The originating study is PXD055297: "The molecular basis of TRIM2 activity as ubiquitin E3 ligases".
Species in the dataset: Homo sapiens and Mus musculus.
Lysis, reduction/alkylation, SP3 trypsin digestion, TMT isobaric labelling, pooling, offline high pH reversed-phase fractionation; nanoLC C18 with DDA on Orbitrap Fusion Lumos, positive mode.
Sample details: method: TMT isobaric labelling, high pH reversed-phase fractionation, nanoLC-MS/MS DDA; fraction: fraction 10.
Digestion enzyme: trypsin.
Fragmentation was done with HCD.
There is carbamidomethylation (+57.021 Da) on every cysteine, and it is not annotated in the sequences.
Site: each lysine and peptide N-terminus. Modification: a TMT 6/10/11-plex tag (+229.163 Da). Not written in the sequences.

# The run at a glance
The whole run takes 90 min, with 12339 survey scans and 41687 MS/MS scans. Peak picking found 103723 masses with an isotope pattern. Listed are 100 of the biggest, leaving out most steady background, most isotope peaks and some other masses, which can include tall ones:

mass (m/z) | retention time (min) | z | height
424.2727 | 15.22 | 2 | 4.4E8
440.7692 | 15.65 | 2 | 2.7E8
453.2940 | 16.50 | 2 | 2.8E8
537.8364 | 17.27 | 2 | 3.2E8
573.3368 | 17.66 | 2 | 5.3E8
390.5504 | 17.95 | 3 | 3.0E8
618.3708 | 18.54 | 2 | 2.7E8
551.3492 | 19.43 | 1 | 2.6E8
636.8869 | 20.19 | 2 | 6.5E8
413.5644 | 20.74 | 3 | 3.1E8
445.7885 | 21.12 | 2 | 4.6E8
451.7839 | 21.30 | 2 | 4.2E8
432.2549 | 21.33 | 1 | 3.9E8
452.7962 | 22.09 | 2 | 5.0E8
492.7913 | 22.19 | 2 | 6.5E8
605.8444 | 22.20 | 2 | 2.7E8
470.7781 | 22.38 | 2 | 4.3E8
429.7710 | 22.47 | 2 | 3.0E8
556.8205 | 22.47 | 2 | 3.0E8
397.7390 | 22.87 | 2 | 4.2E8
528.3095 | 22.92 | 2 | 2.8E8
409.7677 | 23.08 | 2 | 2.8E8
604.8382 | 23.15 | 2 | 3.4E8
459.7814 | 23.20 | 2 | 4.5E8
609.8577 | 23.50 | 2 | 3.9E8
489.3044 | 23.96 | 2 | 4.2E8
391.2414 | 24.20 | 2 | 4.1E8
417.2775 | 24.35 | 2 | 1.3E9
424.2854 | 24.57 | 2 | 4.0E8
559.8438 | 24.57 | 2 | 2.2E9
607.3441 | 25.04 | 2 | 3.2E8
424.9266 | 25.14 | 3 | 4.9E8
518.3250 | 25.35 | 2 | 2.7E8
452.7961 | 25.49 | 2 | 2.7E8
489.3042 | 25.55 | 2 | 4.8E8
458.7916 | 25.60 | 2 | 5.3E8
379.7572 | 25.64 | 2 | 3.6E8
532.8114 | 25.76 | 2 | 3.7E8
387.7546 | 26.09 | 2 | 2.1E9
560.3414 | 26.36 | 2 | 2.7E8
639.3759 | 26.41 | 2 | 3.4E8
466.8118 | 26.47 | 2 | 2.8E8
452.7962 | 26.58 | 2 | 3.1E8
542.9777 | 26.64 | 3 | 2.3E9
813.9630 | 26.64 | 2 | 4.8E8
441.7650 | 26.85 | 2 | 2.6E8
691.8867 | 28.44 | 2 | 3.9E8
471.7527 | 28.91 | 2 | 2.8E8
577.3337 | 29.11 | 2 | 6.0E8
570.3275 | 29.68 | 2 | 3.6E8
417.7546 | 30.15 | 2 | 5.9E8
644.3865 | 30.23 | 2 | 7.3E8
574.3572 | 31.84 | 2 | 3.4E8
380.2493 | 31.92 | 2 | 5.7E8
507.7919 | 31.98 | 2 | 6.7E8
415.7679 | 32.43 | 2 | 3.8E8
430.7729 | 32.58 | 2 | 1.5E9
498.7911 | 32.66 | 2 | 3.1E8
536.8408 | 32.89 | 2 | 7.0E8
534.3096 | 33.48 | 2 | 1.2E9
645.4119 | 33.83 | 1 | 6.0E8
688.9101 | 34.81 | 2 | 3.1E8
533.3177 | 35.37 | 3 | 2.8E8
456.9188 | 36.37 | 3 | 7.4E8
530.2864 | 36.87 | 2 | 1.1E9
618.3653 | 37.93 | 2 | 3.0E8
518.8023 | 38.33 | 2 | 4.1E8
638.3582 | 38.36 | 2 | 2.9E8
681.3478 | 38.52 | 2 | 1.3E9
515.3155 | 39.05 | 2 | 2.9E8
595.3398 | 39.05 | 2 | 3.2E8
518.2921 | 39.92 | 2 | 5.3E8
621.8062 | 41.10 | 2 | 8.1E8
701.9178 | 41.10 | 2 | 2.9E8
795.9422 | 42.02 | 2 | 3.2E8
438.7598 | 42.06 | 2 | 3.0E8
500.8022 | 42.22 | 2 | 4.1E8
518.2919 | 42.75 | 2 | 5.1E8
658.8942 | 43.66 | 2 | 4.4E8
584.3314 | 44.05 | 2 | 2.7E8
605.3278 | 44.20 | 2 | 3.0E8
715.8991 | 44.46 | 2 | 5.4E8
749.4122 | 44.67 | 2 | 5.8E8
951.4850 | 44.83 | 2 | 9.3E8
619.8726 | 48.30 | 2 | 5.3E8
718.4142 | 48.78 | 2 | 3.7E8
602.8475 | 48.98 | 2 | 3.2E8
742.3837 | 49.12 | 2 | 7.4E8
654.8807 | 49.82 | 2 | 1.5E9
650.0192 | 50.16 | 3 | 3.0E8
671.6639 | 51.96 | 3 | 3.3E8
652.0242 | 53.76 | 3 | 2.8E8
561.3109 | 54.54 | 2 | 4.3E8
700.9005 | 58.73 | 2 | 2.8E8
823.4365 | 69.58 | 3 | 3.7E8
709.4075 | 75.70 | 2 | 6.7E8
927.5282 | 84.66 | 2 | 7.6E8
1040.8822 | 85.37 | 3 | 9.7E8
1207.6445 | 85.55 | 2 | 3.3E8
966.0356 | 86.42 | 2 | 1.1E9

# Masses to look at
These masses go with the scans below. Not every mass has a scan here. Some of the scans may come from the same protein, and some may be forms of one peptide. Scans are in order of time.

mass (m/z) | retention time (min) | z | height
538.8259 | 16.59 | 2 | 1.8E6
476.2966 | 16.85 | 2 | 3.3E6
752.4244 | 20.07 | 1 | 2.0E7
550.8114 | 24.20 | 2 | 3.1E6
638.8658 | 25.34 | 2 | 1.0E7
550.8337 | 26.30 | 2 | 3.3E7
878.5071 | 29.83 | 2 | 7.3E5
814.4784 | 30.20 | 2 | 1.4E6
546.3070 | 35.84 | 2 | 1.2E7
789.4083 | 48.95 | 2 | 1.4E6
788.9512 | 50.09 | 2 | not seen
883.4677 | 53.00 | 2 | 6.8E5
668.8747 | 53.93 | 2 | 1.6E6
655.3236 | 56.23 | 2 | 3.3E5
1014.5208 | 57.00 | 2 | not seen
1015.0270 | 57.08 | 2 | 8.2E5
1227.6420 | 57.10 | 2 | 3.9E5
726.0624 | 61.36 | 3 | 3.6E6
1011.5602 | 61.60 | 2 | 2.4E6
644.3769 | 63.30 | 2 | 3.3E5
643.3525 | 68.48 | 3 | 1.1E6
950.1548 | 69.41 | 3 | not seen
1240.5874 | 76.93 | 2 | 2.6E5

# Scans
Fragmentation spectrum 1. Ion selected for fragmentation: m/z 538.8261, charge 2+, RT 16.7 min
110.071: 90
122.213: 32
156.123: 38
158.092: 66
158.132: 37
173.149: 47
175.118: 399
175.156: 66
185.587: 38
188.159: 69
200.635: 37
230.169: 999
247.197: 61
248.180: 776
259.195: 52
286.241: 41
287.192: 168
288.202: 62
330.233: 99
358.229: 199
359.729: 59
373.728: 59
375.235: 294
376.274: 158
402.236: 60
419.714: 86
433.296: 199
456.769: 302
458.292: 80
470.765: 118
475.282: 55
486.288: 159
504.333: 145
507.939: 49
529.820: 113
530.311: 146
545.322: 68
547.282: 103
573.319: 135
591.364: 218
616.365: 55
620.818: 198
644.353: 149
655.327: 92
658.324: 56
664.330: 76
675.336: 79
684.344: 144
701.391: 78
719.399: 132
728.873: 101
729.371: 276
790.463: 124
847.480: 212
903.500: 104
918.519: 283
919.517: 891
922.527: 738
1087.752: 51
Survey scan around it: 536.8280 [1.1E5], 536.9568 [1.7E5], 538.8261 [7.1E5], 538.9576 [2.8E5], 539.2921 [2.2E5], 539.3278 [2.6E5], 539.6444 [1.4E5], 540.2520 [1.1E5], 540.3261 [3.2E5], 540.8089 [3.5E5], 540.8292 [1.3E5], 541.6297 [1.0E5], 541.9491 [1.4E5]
Leading candidate: GAQSAGK - 98%
Source protein: Death-inducer obliterator 1 (Dido1, Q8C9B9)
Peak identities: 376.27 -> y1, 433.30 -> y2, 504.33 -> y3, 591.36 -> y4, 790.46 -> y6, 287.19 -> b1, 358.23 -> b2, 486.29 -> b3, 573.32 -> b4, 644.35 -> b5, 684.34 -> b6-NH3, 259.20 -> a1, 330.23 -> a2, 458.29 -> a3, 545.32 -> a4, 616.37 -> a5, 529.82 -> precursor-H2O++, 530.31 -> precursor-NH3++, 230.17 -> whole tag

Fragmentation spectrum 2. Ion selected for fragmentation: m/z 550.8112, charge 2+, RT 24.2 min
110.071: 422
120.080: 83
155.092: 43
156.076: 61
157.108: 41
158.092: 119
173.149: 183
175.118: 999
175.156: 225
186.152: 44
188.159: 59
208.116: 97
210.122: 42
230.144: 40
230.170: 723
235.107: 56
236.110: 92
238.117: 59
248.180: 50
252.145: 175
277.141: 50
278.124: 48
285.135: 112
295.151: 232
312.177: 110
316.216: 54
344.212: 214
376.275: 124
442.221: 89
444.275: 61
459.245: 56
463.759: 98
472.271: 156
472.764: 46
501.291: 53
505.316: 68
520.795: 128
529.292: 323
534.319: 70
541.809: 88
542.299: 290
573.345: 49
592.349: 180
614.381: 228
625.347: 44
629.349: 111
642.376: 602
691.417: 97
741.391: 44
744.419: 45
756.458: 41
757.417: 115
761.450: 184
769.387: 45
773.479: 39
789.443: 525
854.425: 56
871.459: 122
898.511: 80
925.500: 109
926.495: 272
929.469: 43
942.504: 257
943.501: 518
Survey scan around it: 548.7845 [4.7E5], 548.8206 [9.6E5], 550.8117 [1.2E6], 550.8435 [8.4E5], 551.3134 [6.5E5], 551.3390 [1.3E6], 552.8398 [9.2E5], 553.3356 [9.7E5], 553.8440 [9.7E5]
Leading candidate: NQGLFHR - 99%
Source protein: Death-inducer obliterator 1 (Dido1, Q8C9B9)
Peak identities: 175.12 -> y1, 312.18 -> y2, 459.25 -> y3, 629.35 -> y5, 344.21 -> b1, 472.27 -> b2, 529.29 -> b3, 642.38 -> b4, 789.44 -> b5, 926.50 -> b6, 463.76 -> b6++, 157.11 -> y1-H2O, 158.09 -> y1-NH3, 295.15 -> y2-NH3, 442.22 -> y3-NH3, 625.35 -> b4-NH3, 316.22 -> a1, 444.28 -> a2, 614.38 -> a4, 761.45 -> a5, 898.51 -> a6, 541.81 -> precursor-H2O++, 542.30 -> precursor-NH3++, 285.14 -> internal-FH, 110.07 -> immonium H, 120.08 -> immonium F, 230.17 -> whole tag

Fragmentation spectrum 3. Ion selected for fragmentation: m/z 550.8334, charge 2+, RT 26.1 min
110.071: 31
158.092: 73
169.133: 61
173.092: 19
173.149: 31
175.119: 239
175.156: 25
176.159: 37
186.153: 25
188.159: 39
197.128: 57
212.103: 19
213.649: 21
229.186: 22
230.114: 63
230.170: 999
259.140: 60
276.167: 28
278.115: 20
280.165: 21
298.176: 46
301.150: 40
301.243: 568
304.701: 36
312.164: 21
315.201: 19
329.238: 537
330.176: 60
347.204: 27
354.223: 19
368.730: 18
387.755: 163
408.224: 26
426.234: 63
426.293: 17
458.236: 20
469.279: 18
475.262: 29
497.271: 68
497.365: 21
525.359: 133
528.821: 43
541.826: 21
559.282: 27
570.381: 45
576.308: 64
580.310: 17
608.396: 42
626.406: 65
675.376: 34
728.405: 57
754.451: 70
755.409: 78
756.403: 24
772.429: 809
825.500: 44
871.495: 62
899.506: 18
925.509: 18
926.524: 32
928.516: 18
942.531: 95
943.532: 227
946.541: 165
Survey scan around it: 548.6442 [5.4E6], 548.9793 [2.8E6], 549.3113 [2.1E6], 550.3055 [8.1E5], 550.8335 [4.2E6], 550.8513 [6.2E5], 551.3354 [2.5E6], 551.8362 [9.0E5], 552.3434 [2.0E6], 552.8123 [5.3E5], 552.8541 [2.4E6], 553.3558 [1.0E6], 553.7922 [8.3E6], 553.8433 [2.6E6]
Leading candidate: VPVTQATR - 99%
Source protein: Protein transport protein Sec23A (Sec23a, Q01405)
Peak identities: 175.12 -> y1, 276.17 -> y2, 347.20 -> y3, 475.26 -> y4, 576.31 -> y5, 675.38 -> y6, 772.43 -> y7, 329.24 -> b1, 426.29 -> b2, 525.36 -> b3, 626.41 -> b4, 825.50 -> b6, 158.09 -> y1-NH3, 259.14 -> y2-NH3, 330.18 -> y3-NH3, 458.24 -> y4-NH3, 559.28 -> y5-NH3, 755.41 -> y7-NH3, 608.40 -> b4-H2O, 301.24 -> a1, 497.37 -> a3, 541.83 -> precursor-H2O++, 169.13 -> internal-PV-CO, 173.09 -> internal-AT, 197.13 -> internal-PV, 212.10 -> internal-TQ-H2O, 230.11 -> internal-TQ, 280.17 -> internal-PVT-H2O, 298.18 -> internal-PVT, 301.15 -> internal-TQA, 426.23 -> internal-PVTQ, 497.27 -> internal-PVTQA, 230.17 -> whole tag

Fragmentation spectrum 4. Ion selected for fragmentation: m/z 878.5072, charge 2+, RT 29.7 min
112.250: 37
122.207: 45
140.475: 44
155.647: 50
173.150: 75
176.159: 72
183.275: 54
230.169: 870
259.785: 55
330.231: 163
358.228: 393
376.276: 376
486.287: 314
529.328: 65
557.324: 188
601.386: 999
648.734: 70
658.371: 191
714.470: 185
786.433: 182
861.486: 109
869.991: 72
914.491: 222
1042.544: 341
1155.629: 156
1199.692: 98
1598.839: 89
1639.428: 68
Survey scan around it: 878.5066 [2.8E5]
Leading candidate: QQATQQQLPQK - 99%
Source protein: Splicing factor 3A subunit 1 (Sf3a1, Q8K4Z5)
Peak identities: 376.28 -> y1, 601.39 -> y3, 714.47 -> y4, 1199.69 -> y8, 358.23 -> b1, 486.29 -> b2, 557.32 -> b3, 658.37 -> b4, 786.43 -> b5, 914.49 -> b6, 1042.54 -> b7, 1155.63 -> b8, 330.23 -> a1, 529.33 -> a3, 869.99 -> precursor-NH3++, 230.17 -> whole tag

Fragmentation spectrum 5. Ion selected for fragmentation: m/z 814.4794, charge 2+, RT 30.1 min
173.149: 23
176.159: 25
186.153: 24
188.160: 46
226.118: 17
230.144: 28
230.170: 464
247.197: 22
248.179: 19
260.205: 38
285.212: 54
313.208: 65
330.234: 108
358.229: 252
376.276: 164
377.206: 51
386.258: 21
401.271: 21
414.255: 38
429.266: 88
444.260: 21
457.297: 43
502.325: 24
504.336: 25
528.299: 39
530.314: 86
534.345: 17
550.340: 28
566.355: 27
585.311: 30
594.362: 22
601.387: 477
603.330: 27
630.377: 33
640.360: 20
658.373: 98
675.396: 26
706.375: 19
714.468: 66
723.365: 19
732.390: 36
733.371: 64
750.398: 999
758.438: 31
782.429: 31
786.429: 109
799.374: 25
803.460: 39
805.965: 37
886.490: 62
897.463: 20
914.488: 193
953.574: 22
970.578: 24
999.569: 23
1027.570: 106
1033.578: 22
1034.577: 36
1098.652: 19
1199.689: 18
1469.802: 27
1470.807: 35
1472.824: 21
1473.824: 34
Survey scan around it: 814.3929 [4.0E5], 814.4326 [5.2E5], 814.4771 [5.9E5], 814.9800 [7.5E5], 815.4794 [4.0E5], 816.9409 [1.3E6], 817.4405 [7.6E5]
Against scan 4, this peptide measures about 128.06 Da lighter. Shared peaks include scan 4's b1, y1, y3, y4 and y8. Moved by the same mass: that scan's b3 to 429.27 (b2 here), b4 to 530.31 (b3 here), b5 to 658.37 (b4 here), b6 to 786.43 (b5 here), b7 to 914.49 (b6 here).
Leading candidate: QATQQQLPQK - 99%
Source protein: Splicing factor 3A subunit 1 (Sf3a1, Q8K4Z5)
Peak identities: 376.28 -> y1, 504.34 -> y2, 601.39 -> y3, 714.47 -> y4, 970.58 -> y6, 1098.65 -> y7, 1199.69 -> y8, 358.23 -> b1, 429.27 -> b2, 530.31 -> b3, 658.37 -> b4, 786.43 -> b5, 914.49 -> b6, 1027.57 -> b7, 953.57 -> y6-NH3, 640.36 -> b4-H2O, 897.46 -> b6-NH3, 330.23 -> a1, 401.27 -> a2, 502.33 -> a3, 630.38 -> a4, 758.44 -> a5, 886.49 -> a6, 805.97 -> precursor-NH3++, 226.12 -> internal-PQ, 230.17 -> whole tag

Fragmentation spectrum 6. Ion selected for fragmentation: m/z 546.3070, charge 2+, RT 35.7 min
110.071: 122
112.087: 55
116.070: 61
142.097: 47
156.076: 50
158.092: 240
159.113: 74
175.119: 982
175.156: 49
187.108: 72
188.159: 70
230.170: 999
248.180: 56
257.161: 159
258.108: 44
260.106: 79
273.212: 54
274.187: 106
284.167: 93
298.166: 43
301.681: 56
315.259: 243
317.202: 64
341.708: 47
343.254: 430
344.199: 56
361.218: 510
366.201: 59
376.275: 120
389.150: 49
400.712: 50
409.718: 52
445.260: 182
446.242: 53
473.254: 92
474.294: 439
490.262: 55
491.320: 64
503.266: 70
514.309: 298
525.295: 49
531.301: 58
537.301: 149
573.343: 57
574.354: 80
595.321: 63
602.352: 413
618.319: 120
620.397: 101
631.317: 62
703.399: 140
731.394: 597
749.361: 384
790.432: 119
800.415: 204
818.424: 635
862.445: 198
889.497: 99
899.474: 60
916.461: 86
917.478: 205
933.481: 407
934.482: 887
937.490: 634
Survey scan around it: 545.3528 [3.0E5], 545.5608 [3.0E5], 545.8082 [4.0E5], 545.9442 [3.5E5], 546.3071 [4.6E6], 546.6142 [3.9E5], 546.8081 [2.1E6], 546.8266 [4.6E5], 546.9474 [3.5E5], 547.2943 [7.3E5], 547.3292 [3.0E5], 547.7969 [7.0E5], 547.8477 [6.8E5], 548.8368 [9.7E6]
Leading candidate: LMQESVR - 98%
Source protein: DnaJ homolog subfamily C member 11 (Dnajc11, Q5U458)
Peak identities: 175.12 -> y1, 274.19 -> y2, 361.22 -> y3, 490.26 -> y4, 618.32 -> y5, 749.36 -> y6, 343.25 -> b1, 474.29 -> b2, 602.35 -> b3, 731.39 -> b4, 818.42 -> b5, 158.09 -> y1-NH3, 257.16 -> y2-NH3, 800.42 -> b5-H2O, 315.26 -> a1, 574.35 -> a3, 703.40 -> a4, 790.43 -> a5, 537.30 -> precursor-H2O++, 159.11 -> internal-SV-CO, 187.11 -> internal-SV, 258.11 -> internal-QE, 260.11 -> internal-MQ, 389.15 -> internal-MQE, 112.09 -> immonium R-NH3, 230.17 -> whole tag

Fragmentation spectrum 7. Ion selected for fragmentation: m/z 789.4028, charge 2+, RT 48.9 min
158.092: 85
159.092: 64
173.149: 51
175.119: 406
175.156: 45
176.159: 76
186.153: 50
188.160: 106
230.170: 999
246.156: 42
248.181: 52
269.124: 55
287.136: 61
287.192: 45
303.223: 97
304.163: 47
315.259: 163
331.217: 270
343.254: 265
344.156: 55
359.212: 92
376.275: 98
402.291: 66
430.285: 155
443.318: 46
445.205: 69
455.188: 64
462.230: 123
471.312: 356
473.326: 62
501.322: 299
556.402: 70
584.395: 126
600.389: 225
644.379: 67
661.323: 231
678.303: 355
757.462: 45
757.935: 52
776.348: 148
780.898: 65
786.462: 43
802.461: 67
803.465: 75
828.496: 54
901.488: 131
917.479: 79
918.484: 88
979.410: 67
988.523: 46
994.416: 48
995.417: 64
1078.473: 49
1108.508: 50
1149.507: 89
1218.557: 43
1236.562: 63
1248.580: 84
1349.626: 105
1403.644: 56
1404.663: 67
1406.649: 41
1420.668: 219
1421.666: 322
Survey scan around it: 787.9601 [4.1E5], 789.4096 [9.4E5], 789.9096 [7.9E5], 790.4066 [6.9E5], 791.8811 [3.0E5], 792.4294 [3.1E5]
Leading candidate: no confident match

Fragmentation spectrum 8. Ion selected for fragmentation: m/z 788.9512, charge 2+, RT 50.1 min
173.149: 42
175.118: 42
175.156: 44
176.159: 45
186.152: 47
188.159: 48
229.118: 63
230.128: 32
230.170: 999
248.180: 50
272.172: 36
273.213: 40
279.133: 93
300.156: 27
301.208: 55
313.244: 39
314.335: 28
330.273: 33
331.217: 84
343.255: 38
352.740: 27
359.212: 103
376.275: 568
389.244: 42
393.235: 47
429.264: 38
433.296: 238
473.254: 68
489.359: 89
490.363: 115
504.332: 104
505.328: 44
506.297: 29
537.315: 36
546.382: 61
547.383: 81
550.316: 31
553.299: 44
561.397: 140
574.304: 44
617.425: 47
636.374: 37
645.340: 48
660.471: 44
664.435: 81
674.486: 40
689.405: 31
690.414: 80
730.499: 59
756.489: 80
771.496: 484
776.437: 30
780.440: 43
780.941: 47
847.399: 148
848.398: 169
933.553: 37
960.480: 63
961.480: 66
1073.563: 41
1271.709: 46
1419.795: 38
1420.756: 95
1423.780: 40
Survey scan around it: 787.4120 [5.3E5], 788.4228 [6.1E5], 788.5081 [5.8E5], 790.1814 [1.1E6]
Leading candidate: ENTASDILQK - 99%
Source protein: DnaJ homolog subfamily C member 11 (Dnajc11, Q5U458)
Peak identities: 376.28 -> y1, 504.33 -> y2, 617.43 -> y3, 730.50 -> y4, 359.21 -> b1, 473.25 -> b2, 574.30 -> b3, 645.34 -> b4, 847.40 -> b6, 960.48 -> b7, 1073.56 -> b8, 331.22 -> a1, 780.44 -> precursor-NH3++, 230.17 -> whole tag, 780.94 -> precursor-NH3++ M+1, 961.48 -> b7 M+1

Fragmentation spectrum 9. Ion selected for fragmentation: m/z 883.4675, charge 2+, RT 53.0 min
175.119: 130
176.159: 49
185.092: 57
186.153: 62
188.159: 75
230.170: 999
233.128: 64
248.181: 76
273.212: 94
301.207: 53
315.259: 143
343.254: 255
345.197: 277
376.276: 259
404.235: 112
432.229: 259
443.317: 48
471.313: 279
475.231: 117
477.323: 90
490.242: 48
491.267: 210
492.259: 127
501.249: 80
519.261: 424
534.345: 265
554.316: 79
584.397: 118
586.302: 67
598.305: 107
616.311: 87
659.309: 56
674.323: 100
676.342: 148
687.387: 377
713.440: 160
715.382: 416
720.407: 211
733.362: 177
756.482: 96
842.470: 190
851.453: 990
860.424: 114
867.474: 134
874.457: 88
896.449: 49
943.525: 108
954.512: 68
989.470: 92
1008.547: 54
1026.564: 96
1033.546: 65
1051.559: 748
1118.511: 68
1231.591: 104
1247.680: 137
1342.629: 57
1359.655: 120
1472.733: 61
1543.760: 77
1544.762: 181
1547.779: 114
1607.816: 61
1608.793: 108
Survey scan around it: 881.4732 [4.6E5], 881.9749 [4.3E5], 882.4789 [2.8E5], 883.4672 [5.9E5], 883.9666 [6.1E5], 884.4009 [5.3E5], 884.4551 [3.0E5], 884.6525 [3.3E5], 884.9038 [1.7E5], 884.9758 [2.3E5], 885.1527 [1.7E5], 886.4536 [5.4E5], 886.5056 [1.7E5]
Leading candidate: DSSPVPSFGEGTK - 99%
Source protein: Family with sequence similarity 98, member C (Fam98c, E9PYD1)
Peak identities: 376.28 -> y1, 477.32 -> y2, 534.35 -> y3, 720.41 -> y5, 867.47 -> y6, 954.51 -> y7, 1051.56 -> y8, 1247.68 -> y10, 345.20 -> b1, 432.23 -> b2, 519.26 -> b3, 616.31 -> b4, 715.38 -> b5, 1033.55 -> y8-H2O, 501.25 -> b3-H2O, 598.31 -> b4-H2O, 404.24 -> a2, 491.27 -> a3, 687.39 -> a5, 230.17 -> whole tag

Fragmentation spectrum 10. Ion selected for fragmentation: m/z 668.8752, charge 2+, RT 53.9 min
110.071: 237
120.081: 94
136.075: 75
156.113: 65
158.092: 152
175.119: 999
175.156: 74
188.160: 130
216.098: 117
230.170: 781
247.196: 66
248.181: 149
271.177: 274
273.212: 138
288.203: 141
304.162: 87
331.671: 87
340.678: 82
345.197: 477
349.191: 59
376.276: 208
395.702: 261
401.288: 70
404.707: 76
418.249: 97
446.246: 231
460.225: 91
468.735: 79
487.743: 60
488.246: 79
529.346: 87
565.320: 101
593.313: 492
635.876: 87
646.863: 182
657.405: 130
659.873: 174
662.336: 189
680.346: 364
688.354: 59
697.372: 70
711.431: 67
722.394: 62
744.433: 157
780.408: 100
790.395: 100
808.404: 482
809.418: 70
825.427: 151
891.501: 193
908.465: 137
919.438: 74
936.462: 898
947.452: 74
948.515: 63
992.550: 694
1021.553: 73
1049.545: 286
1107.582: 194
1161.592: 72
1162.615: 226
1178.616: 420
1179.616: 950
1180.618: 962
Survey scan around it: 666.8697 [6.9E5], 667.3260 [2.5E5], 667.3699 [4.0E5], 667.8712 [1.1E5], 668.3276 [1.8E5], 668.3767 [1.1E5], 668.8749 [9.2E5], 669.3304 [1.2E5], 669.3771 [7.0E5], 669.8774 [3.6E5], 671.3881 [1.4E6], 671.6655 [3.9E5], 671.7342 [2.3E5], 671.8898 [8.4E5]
Leading candidate: DTFSQQILR - 99%
Source protein: Importin-13 (Ipo13, Q8K0C1)
Peak identities: 175.12 -> y1, 288.20 -> y2, 401.29 -> y3, 529.35 -> y4, 657.41 -> y5, 744.43 -> y6, 891.50 -> y7, 992.55 -> y8, 345.20 -> b1, 446.25 -> b2, 593.31 -> b3, 680.35 -> b4, 808.40 -> b5, 936.46 -> b6, 1049.55 -> b7, 158.09 -> y1-NH3, 271.18 -> y2-NH3, 662.34 -> b4-H2O, 790.40 -> b5-H2O, 919.44 -> b6-NH3, 418.25 -> a2, 565.32 -> a3, 780.41 -> a5, 908.47 -> a6, 1021.55 -> a7, 659.87 -> precursor-H2O++, 216.10 -> internal-SQ, 120.08 -> immonium F, 230.17 -> whole tag

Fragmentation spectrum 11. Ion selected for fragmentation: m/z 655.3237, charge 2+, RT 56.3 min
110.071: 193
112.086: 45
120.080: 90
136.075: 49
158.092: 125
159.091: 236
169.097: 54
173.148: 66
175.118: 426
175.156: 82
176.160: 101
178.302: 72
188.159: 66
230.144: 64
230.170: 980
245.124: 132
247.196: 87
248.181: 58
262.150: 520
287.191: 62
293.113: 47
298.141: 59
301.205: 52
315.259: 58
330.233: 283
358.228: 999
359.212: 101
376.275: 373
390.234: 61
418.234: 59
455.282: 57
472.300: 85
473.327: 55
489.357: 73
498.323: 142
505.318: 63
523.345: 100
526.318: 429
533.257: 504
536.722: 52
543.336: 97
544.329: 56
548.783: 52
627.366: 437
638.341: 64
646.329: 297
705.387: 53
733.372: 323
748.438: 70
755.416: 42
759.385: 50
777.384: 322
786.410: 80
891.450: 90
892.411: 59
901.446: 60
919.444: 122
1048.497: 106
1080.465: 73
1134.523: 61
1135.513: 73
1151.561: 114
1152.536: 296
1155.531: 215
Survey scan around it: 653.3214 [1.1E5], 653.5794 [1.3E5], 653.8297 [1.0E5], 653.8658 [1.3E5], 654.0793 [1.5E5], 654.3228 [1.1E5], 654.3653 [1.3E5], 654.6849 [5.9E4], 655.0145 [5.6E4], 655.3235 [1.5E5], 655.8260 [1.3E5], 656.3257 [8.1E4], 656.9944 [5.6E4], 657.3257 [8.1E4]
Leading candidate: GMDLSWESR - 99%
Source protein: Ligand-dependent corepressor (Lcor, Q6ZPI3)
Peak identities: 175.12 -> y1, 262.15 -> y2, 777.38 -> y6, 892.41 -> y7, 287.19 -> b1, 418.23 -> b2, 533.26 -> b3, 733.37 -> b5, 919.44 -> b6, 1048.50 -> b7, 1135.51 -> b8, 158.09 -> y1-NH3, 245.12 -> y2-NH3, 901.45 -> b6-H2O, 390.23 -> a2, 112.09 -> immonium R-NH3, 159.09 -> immonium W, 230.17 -> whole tag

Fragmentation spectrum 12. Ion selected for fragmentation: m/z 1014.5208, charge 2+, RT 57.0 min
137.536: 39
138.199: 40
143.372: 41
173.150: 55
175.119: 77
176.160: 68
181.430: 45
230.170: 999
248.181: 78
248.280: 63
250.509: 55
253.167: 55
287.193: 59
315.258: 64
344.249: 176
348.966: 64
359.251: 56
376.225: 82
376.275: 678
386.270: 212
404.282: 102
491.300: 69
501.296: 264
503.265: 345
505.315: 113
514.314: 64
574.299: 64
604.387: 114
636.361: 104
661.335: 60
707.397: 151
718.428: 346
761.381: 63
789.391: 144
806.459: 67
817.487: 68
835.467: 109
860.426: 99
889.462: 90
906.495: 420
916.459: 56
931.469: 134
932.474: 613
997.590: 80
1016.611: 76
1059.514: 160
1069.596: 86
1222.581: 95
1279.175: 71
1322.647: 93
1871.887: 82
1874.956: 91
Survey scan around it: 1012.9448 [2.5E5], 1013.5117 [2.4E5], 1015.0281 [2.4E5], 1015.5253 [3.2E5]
Leading candidate: GTDASQAAQYVAMEK - 90%
Source protein: Sickle tail protein (Skt, A2AQ25)
Peak identities: 376.28 -> y1, 505.32 -> y2, 636.36 -> y3, 707.40 -> y4, 806.46 -> y5, 287.19 -> b1, 503.27 -> b3, 574.30 -> b4, 661.34 -> b5, 789.39 -> b6, 860.43 -> b7, 931.47 -> b8, 1059.51 -> b9, 1222.58 -> b10, 359.25 -> y1-NH3, 230.17 -> whole tag

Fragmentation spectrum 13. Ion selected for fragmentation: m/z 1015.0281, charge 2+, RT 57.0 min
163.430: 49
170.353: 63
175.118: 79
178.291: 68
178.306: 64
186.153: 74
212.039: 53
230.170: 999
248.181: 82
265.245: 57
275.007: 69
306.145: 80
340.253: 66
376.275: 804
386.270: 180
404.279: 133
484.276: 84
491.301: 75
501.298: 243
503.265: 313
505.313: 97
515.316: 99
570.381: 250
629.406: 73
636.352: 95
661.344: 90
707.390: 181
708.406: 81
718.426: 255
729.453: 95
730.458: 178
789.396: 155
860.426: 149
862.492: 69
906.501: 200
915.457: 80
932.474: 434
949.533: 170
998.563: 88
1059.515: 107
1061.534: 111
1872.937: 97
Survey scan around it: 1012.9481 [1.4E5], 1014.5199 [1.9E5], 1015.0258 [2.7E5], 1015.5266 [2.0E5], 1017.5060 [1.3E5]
Leading candidate: GTDASQAAQYVAMEK selected as M+1 - 99%
Source protein: Sickle tail protein (Skt, A2AQ25)
Peak identities: 376.28 -> y1, 505.31 -> y2, 636.35 -> y3, 707.39 -> y4, 503.27 -> b3, 661.34 -> b5, 789.40 -> b6, 860.43 -> b7, 1059.52 -> b9, 230.17 -> whole tag

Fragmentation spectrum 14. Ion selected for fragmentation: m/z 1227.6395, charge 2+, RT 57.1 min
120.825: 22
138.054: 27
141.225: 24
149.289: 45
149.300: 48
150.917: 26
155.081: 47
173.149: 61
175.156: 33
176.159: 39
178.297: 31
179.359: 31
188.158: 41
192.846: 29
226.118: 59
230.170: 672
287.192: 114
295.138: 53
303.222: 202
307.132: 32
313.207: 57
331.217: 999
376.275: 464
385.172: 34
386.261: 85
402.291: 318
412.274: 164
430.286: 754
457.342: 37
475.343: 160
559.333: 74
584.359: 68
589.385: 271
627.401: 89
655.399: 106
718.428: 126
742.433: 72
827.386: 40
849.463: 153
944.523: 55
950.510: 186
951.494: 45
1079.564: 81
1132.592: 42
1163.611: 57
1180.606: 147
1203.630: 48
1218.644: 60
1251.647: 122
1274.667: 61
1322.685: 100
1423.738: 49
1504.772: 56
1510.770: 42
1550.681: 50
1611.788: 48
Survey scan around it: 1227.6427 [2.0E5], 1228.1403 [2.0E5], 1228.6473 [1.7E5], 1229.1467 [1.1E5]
Leading candidate: TVPGASTTSTAATETMENVK - 99%
Source protein: TATA-box binding protein associated factor 4 (Taf4, E9QAP7)
Peak identities: 376.28 -> y1, 475.34 -> y2, 589.39 -> y3, 718.43 -> y4, 849.46 -> y5, 950.51 -> y6, 1079.56 -> y7, 1180.61 -> y8, 1251.65 -> y9, 1322.69 -> y10, 1423.74 -> y11, 1510.77 -> y12, 1611.79 -> y13, 331.22 -> b1, 430.29 -> b2, 584.36 -> b4, 655.40 -> b5, 742.43 -> b6, 944.52 -> b8, 1132.59 -> b10, 1203.63 -> b11, 1274.67 -> b12, 1504.77 -> b14, 412.27 -> b2-H2O, 303.22 -> a1, 402.29 -> a2, 627.40 -> a5, 1218.64 -> precursor-H2O++, 155.08 -> internal-PG, 226.12 -> internal-PGA, 230.17 -> whole tag

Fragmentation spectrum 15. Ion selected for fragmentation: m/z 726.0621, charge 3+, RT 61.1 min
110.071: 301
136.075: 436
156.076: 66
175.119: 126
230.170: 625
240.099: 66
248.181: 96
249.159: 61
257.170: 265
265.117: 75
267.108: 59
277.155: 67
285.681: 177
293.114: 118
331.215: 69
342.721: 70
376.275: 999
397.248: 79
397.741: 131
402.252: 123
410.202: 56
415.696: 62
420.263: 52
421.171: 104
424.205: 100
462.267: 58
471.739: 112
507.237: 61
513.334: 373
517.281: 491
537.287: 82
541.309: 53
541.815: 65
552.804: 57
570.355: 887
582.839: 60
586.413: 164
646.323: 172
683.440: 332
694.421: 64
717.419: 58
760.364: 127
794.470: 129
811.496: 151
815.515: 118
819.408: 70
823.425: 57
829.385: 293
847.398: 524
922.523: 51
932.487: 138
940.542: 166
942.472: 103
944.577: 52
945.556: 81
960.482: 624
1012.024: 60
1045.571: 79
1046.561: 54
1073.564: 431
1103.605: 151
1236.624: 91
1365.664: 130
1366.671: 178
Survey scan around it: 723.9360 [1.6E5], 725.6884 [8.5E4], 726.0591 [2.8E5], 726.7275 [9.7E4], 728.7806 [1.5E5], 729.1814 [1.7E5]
Leading candidate: TAN(deam)EGGSLLYEQLGHK - 99%
Source protein: Sodium-coupled neutral amino acid symporter 2 (Slc38a2, Q8CFE6)
Peak identities: 376.28 -> y1, 513.33 -> y2, 257.17 -> y2++, 570.36 -> y3, 285.68 -> y3++, 683.44 -> y4, 811.50 -> y5, 940.54 -> y6, 1103.61 -> y7, 331.22 -> b1, 402.25 -> b2, 517.28 -> b3, 646.32 -> b4, 760.36 -> b6, 847.40 -> b7, 960.48 -> b8, 1073.56 -> b9, 1236.62 -> b10, 1365.66 -> b11, 794.47 -> y5-NH3, 397.74 -> y5-NH3++, 922.52 -> y6-H2O, 829.39 -> b7-H2O, 942.47 -> b8-H2O, 819.41 -> a7, 932.49 -> a8, 1045.57 -> a9, 249.16 -> internal-LY-CO, 265.12 -> internal-YE-CO, 277.16 -> internal-LY, 293.11 -> internal-YE, 421.17 -> internal-YEQ, 110.07 -> immonium H, 136.08 -> immonium Y, 230.17 -> whole tag, 1366.67 -> b11 M+1

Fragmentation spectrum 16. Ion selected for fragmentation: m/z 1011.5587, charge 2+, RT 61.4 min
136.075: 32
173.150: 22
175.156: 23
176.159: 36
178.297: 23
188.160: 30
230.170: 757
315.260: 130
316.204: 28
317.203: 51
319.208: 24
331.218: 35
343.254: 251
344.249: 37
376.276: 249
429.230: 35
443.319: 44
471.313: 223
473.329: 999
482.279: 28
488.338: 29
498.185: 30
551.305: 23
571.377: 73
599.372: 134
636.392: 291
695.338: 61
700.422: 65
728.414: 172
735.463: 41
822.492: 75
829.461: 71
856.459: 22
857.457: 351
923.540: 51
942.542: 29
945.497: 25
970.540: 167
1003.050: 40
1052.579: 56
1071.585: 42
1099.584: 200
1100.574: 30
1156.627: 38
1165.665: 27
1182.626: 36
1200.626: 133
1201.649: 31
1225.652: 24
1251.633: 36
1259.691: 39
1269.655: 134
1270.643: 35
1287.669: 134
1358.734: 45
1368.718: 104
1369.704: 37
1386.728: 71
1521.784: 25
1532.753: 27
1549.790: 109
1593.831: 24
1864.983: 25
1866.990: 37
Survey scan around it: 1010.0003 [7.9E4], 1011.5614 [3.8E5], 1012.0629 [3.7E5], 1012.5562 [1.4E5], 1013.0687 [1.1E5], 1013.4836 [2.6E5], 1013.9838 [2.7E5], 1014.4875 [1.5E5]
Leading candidate: LQQEELETSVYPK - 99%
Source protein: Death-inducer obliterator 1 (Dido1, Q8C9B9)
Peak identities: 376.28 -> y1, 473.33 -> y2, 636.39 -> y3, 735.46 -> y4, 822.49 -> y5, 923.54 -> y6, 1052.58 -> y7, 1165.67 -> y8, 343.25 -> b1, 471.31 -> b2, 599.37 -> b3, 728.41 -> b4, 857.46 -> b5, 970.54 -> b6, 1099.58 -> b7, 1200.63 -> b8, 1287.67 -> b9, 1386.73 -> b10, 1549.79 -> b11, 1182.63 -> b8-H2O, 1269.66 -> b9-H2O, 1270.64 -> b9-NH3, 1368.72 -> b10-H2O, 1369.70 -> b10-NH3, 315.26 -> a1, 443.32 -> a2, 571.38 -> a3, 700.42 -> a4, 829.46 -> a5, 942.54 -> a6, 1071.59 -> a7, 1358.73 -> a10, 1003.05 -> precursor-NH3++, 136.08 -> immonium Y, 230.17 -> whole tag

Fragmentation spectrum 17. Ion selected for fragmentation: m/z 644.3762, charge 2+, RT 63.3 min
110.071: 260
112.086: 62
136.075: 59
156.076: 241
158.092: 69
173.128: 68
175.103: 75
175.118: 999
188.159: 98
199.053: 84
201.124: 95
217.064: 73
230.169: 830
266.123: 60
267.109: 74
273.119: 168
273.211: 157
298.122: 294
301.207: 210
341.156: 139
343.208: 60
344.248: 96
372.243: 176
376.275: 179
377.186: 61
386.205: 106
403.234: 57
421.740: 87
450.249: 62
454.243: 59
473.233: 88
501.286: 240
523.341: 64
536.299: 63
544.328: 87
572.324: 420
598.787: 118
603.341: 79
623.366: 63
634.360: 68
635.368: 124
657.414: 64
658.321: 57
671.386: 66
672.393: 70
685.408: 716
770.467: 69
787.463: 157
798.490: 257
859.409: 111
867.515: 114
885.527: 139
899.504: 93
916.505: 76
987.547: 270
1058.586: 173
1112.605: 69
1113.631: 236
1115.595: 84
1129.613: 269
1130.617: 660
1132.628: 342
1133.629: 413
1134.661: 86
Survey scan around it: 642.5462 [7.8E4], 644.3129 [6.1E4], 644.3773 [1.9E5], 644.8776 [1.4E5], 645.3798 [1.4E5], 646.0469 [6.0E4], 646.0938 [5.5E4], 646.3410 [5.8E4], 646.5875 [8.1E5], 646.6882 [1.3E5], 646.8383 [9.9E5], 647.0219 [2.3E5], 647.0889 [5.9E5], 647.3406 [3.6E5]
Leading candidate: AAEALISLDR - 99%
Source protein: CCR4-NOT transcription complex subunit 10 (Cnot10, Q8BH15)
Peak identities: 175.12 -> y1, 403.23 -> y3, 603.34 -> y5, 787.46 -> y7, 916.51 -> y8, 987.55 -> y9, 301.21 -> b1, 372.24 -> b2, 501.29 -> b3, 572.32 -> b4, 685.41 -> b5, 798.49 -> b6, 885.53 -> b7, 1113.63 -> b9, 158.09 -> y1-NH3, 273.12 -> y2-NH3, 386.21 -> y3-NH3, 473.23 -> y4-NH3, 450.25 -> y8-NH3++, 867.52 -> b7-H2O, 273.21 -> a1, 344.25 -> a2, 544.33 -> a4, 657.41 -> a5, 635.37 -> precursor-H2O++, 173.13 -> internal-IS-CO, 201.12 -> internal-IS, 112.09 -> immonium R-NH3, 230.17 -> whole tag

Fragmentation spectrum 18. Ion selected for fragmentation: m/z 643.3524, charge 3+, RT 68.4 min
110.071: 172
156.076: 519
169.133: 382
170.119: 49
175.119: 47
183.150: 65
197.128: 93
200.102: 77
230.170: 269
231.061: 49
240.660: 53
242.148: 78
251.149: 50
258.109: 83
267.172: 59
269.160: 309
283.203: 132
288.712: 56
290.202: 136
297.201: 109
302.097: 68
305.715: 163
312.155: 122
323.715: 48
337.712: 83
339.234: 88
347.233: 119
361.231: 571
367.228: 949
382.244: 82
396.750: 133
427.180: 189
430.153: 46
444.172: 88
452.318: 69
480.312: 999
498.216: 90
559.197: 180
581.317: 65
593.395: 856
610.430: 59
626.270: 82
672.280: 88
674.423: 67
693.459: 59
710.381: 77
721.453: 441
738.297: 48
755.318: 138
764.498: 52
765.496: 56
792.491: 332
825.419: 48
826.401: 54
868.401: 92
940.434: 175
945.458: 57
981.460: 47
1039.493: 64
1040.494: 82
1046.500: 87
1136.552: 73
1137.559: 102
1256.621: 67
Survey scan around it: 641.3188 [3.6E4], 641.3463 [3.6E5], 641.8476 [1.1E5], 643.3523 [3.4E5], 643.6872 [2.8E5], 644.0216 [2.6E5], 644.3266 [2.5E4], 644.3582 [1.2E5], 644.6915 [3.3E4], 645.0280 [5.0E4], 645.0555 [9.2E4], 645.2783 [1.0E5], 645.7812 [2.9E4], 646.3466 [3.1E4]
Leading candidate: HLLQAPVDDAQEILH - 99%
Source protein: Protein transport protein Sec23A (Sec23a, Q01405)
Peak identities: 156.08 -> y1, 269.16 -> y2, 382.24 -> y3, 710.38 -> y6, 940.43 -> y8, 1039.49 -> y9, 1136.55 -> y10, 367.23 -> b1, 480.31 -> b2, 240.66 -> b2++, 593.40 -> b3, 297.20 -> b3++, 721.45 -> b4, 361.23 -> b4++, 792.49 -> b5, 396.75 -> b5++, 251.15 -> y2-H2O, 339.23 -> a1, 452.32 -> a2, 693.46 -> a4, 764.50 -> a5, 169.13 -> internal-PV-CO, 197.13 -> internal-PV, 200.10 -> internal-QA, 231.06 -> internal-DD, 242.15 -> internal-LQ, 258.11 -> internal-QE, 302.10 -> internal-DDA, 312.16 -> internal-PVD, 427.18 -> internal-PVDD, 430.15 -> internal-DDAQ, 444.17 -> internal-DAQE, 498.22 -> internal-PVDDA, 110.07 -> immonium H, 230.17 -> whole tag, 1040.49 -> y9 M+1, 1137.56 -> y10 M+1

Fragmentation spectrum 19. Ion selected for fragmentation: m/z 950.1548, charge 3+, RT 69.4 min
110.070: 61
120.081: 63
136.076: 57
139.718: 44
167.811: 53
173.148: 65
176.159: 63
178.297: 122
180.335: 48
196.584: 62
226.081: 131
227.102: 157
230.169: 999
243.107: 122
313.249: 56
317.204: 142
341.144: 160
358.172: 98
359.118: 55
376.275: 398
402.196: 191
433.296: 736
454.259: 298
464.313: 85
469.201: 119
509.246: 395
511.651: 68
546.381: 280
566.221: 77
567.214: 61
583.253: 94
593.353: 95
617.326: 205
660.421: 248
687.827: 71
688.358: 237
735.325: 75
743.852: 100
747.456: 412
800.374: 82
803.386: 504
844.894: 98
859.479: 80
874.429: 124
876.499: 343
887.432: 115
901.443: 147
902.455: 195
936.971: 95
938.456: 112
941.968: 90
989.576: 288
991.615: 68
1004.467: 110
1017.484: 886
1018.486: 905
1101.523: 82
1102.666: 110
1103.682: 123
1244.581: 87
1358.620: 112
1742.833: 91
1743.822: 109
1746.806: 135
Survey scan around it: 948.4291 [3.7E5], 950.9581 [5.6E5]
Leading candidate: SHYADVDPENQNFLLESNLGK - 99%
Source protein: Sodium-coupled neutral amino acid symporter 2 (Slc38a2, Q8CFE6)
Peak identities: 376.28 -> y1, 433.30 -> y2, 546.38 -> y3, 660.42 -> y4, 747.46 -> y5, 876.50 -> y6, 989.58 -> y7, 1102.67 -> y8, 317.20 -> b1, 454.26 -> b2, 617.33 -> b3, 688.36 -> b4, 803.39 -> b5, 402.20 -> b5++, 902.46 -> b6, 1017.48 -> b7, 509.25 -> b7++, 800.37 -> b12++, 1746.81 -> b13, 859.48 -> y6-NH3, 227.10 -> internal-PE, 243.11 -> internal-NQ, 341.14 -> internal-PEN, 469.20 -> internal-PENQ, 110.07 -> immonium H, 120.08 -> immonium F, 136.08 -> immonium Y, 230.17 -> whole tag, 1018.49 -> b7 M+1

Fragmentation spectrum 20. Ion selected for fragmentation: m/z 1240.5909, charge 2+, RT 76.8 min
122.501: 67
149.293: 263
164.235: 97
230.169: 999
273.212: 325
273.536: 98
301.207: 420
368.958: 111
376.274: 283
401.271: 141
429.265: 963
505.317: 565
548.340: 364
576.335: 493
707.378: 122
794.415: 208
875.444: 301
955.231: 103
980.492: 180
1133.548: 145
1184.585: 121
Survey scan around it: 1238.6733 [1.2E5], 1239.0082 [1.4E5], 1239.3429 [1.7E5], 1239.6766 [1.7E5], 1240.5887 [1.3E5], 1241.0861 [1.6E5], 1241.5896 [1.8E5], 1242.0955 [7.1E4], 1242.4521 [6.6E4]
Leading candidate: AQFPSDEEYGFWSSDEK - 99%
Source protein: Importin-13 (Ipo13, Q8K0C1)
Peak identities: 376.27 -> y1, 505.32 -> y2, 707.38 -> y4, 794.42 -> y5, 980.49 -> y6, 1184.59 -> y8, 301.21 -> b1, 429.27 -> b2, 576.34 -> b3, 875.44 -> b6, 1133.55 -> b8, 273.21 -> a1, 401.27 -> a2, 548.34 -> a3, 230.17 -> whole tag

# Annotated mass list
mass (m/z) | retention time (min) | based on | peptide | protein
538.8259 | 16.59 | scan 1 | GAQSAGK | Dido1
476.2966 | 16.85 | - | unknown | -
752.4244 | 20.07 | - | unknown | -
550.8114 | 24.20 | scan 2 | NQGLFHR | Dido1
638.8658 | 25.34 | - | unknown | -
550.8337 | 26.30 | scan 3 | VPVTQATR | Sec23a
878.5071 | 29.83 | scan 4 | QQATQQQLPQK | Sf3a1
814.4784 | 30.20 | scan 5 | QATQQQLPQK | Sf3a1
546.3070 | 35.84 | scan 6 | LMQESVR | Dnajc11
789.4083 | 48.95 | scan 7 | unknown | -
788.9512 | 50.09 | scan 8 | ENTASDILQK | Dnajc11
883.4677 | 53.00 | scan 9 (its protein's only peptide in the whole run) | DSSPVPSFGEGTK | Fam98c (rests on one peptide)
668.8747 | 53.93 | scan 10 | DTFSQQILR | Ipo13
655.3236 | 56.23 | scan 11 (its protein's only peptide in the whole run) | GMDLSWESR | Lcor (rests on one peptide)
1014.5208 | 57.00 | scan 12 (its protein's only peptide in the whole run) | GTDASQAAQYVAMEK | Skt (rests on one peptide)
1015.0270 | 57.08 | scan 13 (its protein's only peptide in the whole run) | GTDASQAAQYVAMEK selected as M+1 | Skt (rests on one peptide)
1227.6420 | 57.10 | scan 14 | TVPGASTTSTAATETMENVK | Taf4
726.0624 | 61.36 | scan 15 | TAN(deam)EGGSLLYEQLGHK | Slc38a2
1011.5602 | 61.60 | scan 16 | LQQEELETSVYPK | Dido1
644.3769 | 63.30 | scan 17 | AAEALISLDR | Cnot10
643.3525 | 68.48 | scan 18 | HLLQAPVDDAQEILH | Sec23a
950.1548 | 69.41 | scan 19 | SHYADVDPENQNFLLESNLGK | Slc38a2
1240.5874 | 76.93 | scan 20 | AQFPSDEEYGFWSSDEK | Ipo13

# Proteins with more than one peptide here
- Scans 1, 2 and 16: 3 peptides of Death-inducer obliterator 1 (Dido1, Q8C9B9). These scans cover residues 734-740, 1213-1225 and 1717-1723 of its 2256 residues.
- Scans 3 and 18: 2 peptides of Protein transport protein Sec23A (Sec23a, Q01405). These scans cover residues 209-216 and 683-697 of its 765 residues.
- Scans 4 and 5: 2 peptides of Splicing factor 3A subunit 1 (Sf3a1, Q8K4Z5). These scans cover residues 121-131 of its 791 residues.
- Scans 6 and 8: 2 peptides of DnaJ homolog subfamily C member 11 (Dnajc11, Q5U458). These scans cover residues 425-434 and 444-450 of its 559 residues.
- Scans 10 and 20: 2 peptides of Importin-13 (Ipo13, Q8K0C1). These scans cover residues 401-417 and 924-932 of its 963 residues.
- Scans 15 and 19: 2 peptides of Sodium-coupled neutral amino acid symporter 2 (Slc38a2, Q8CFE6). These scans cover residues 39-59 and 125-140 of its 504 residues.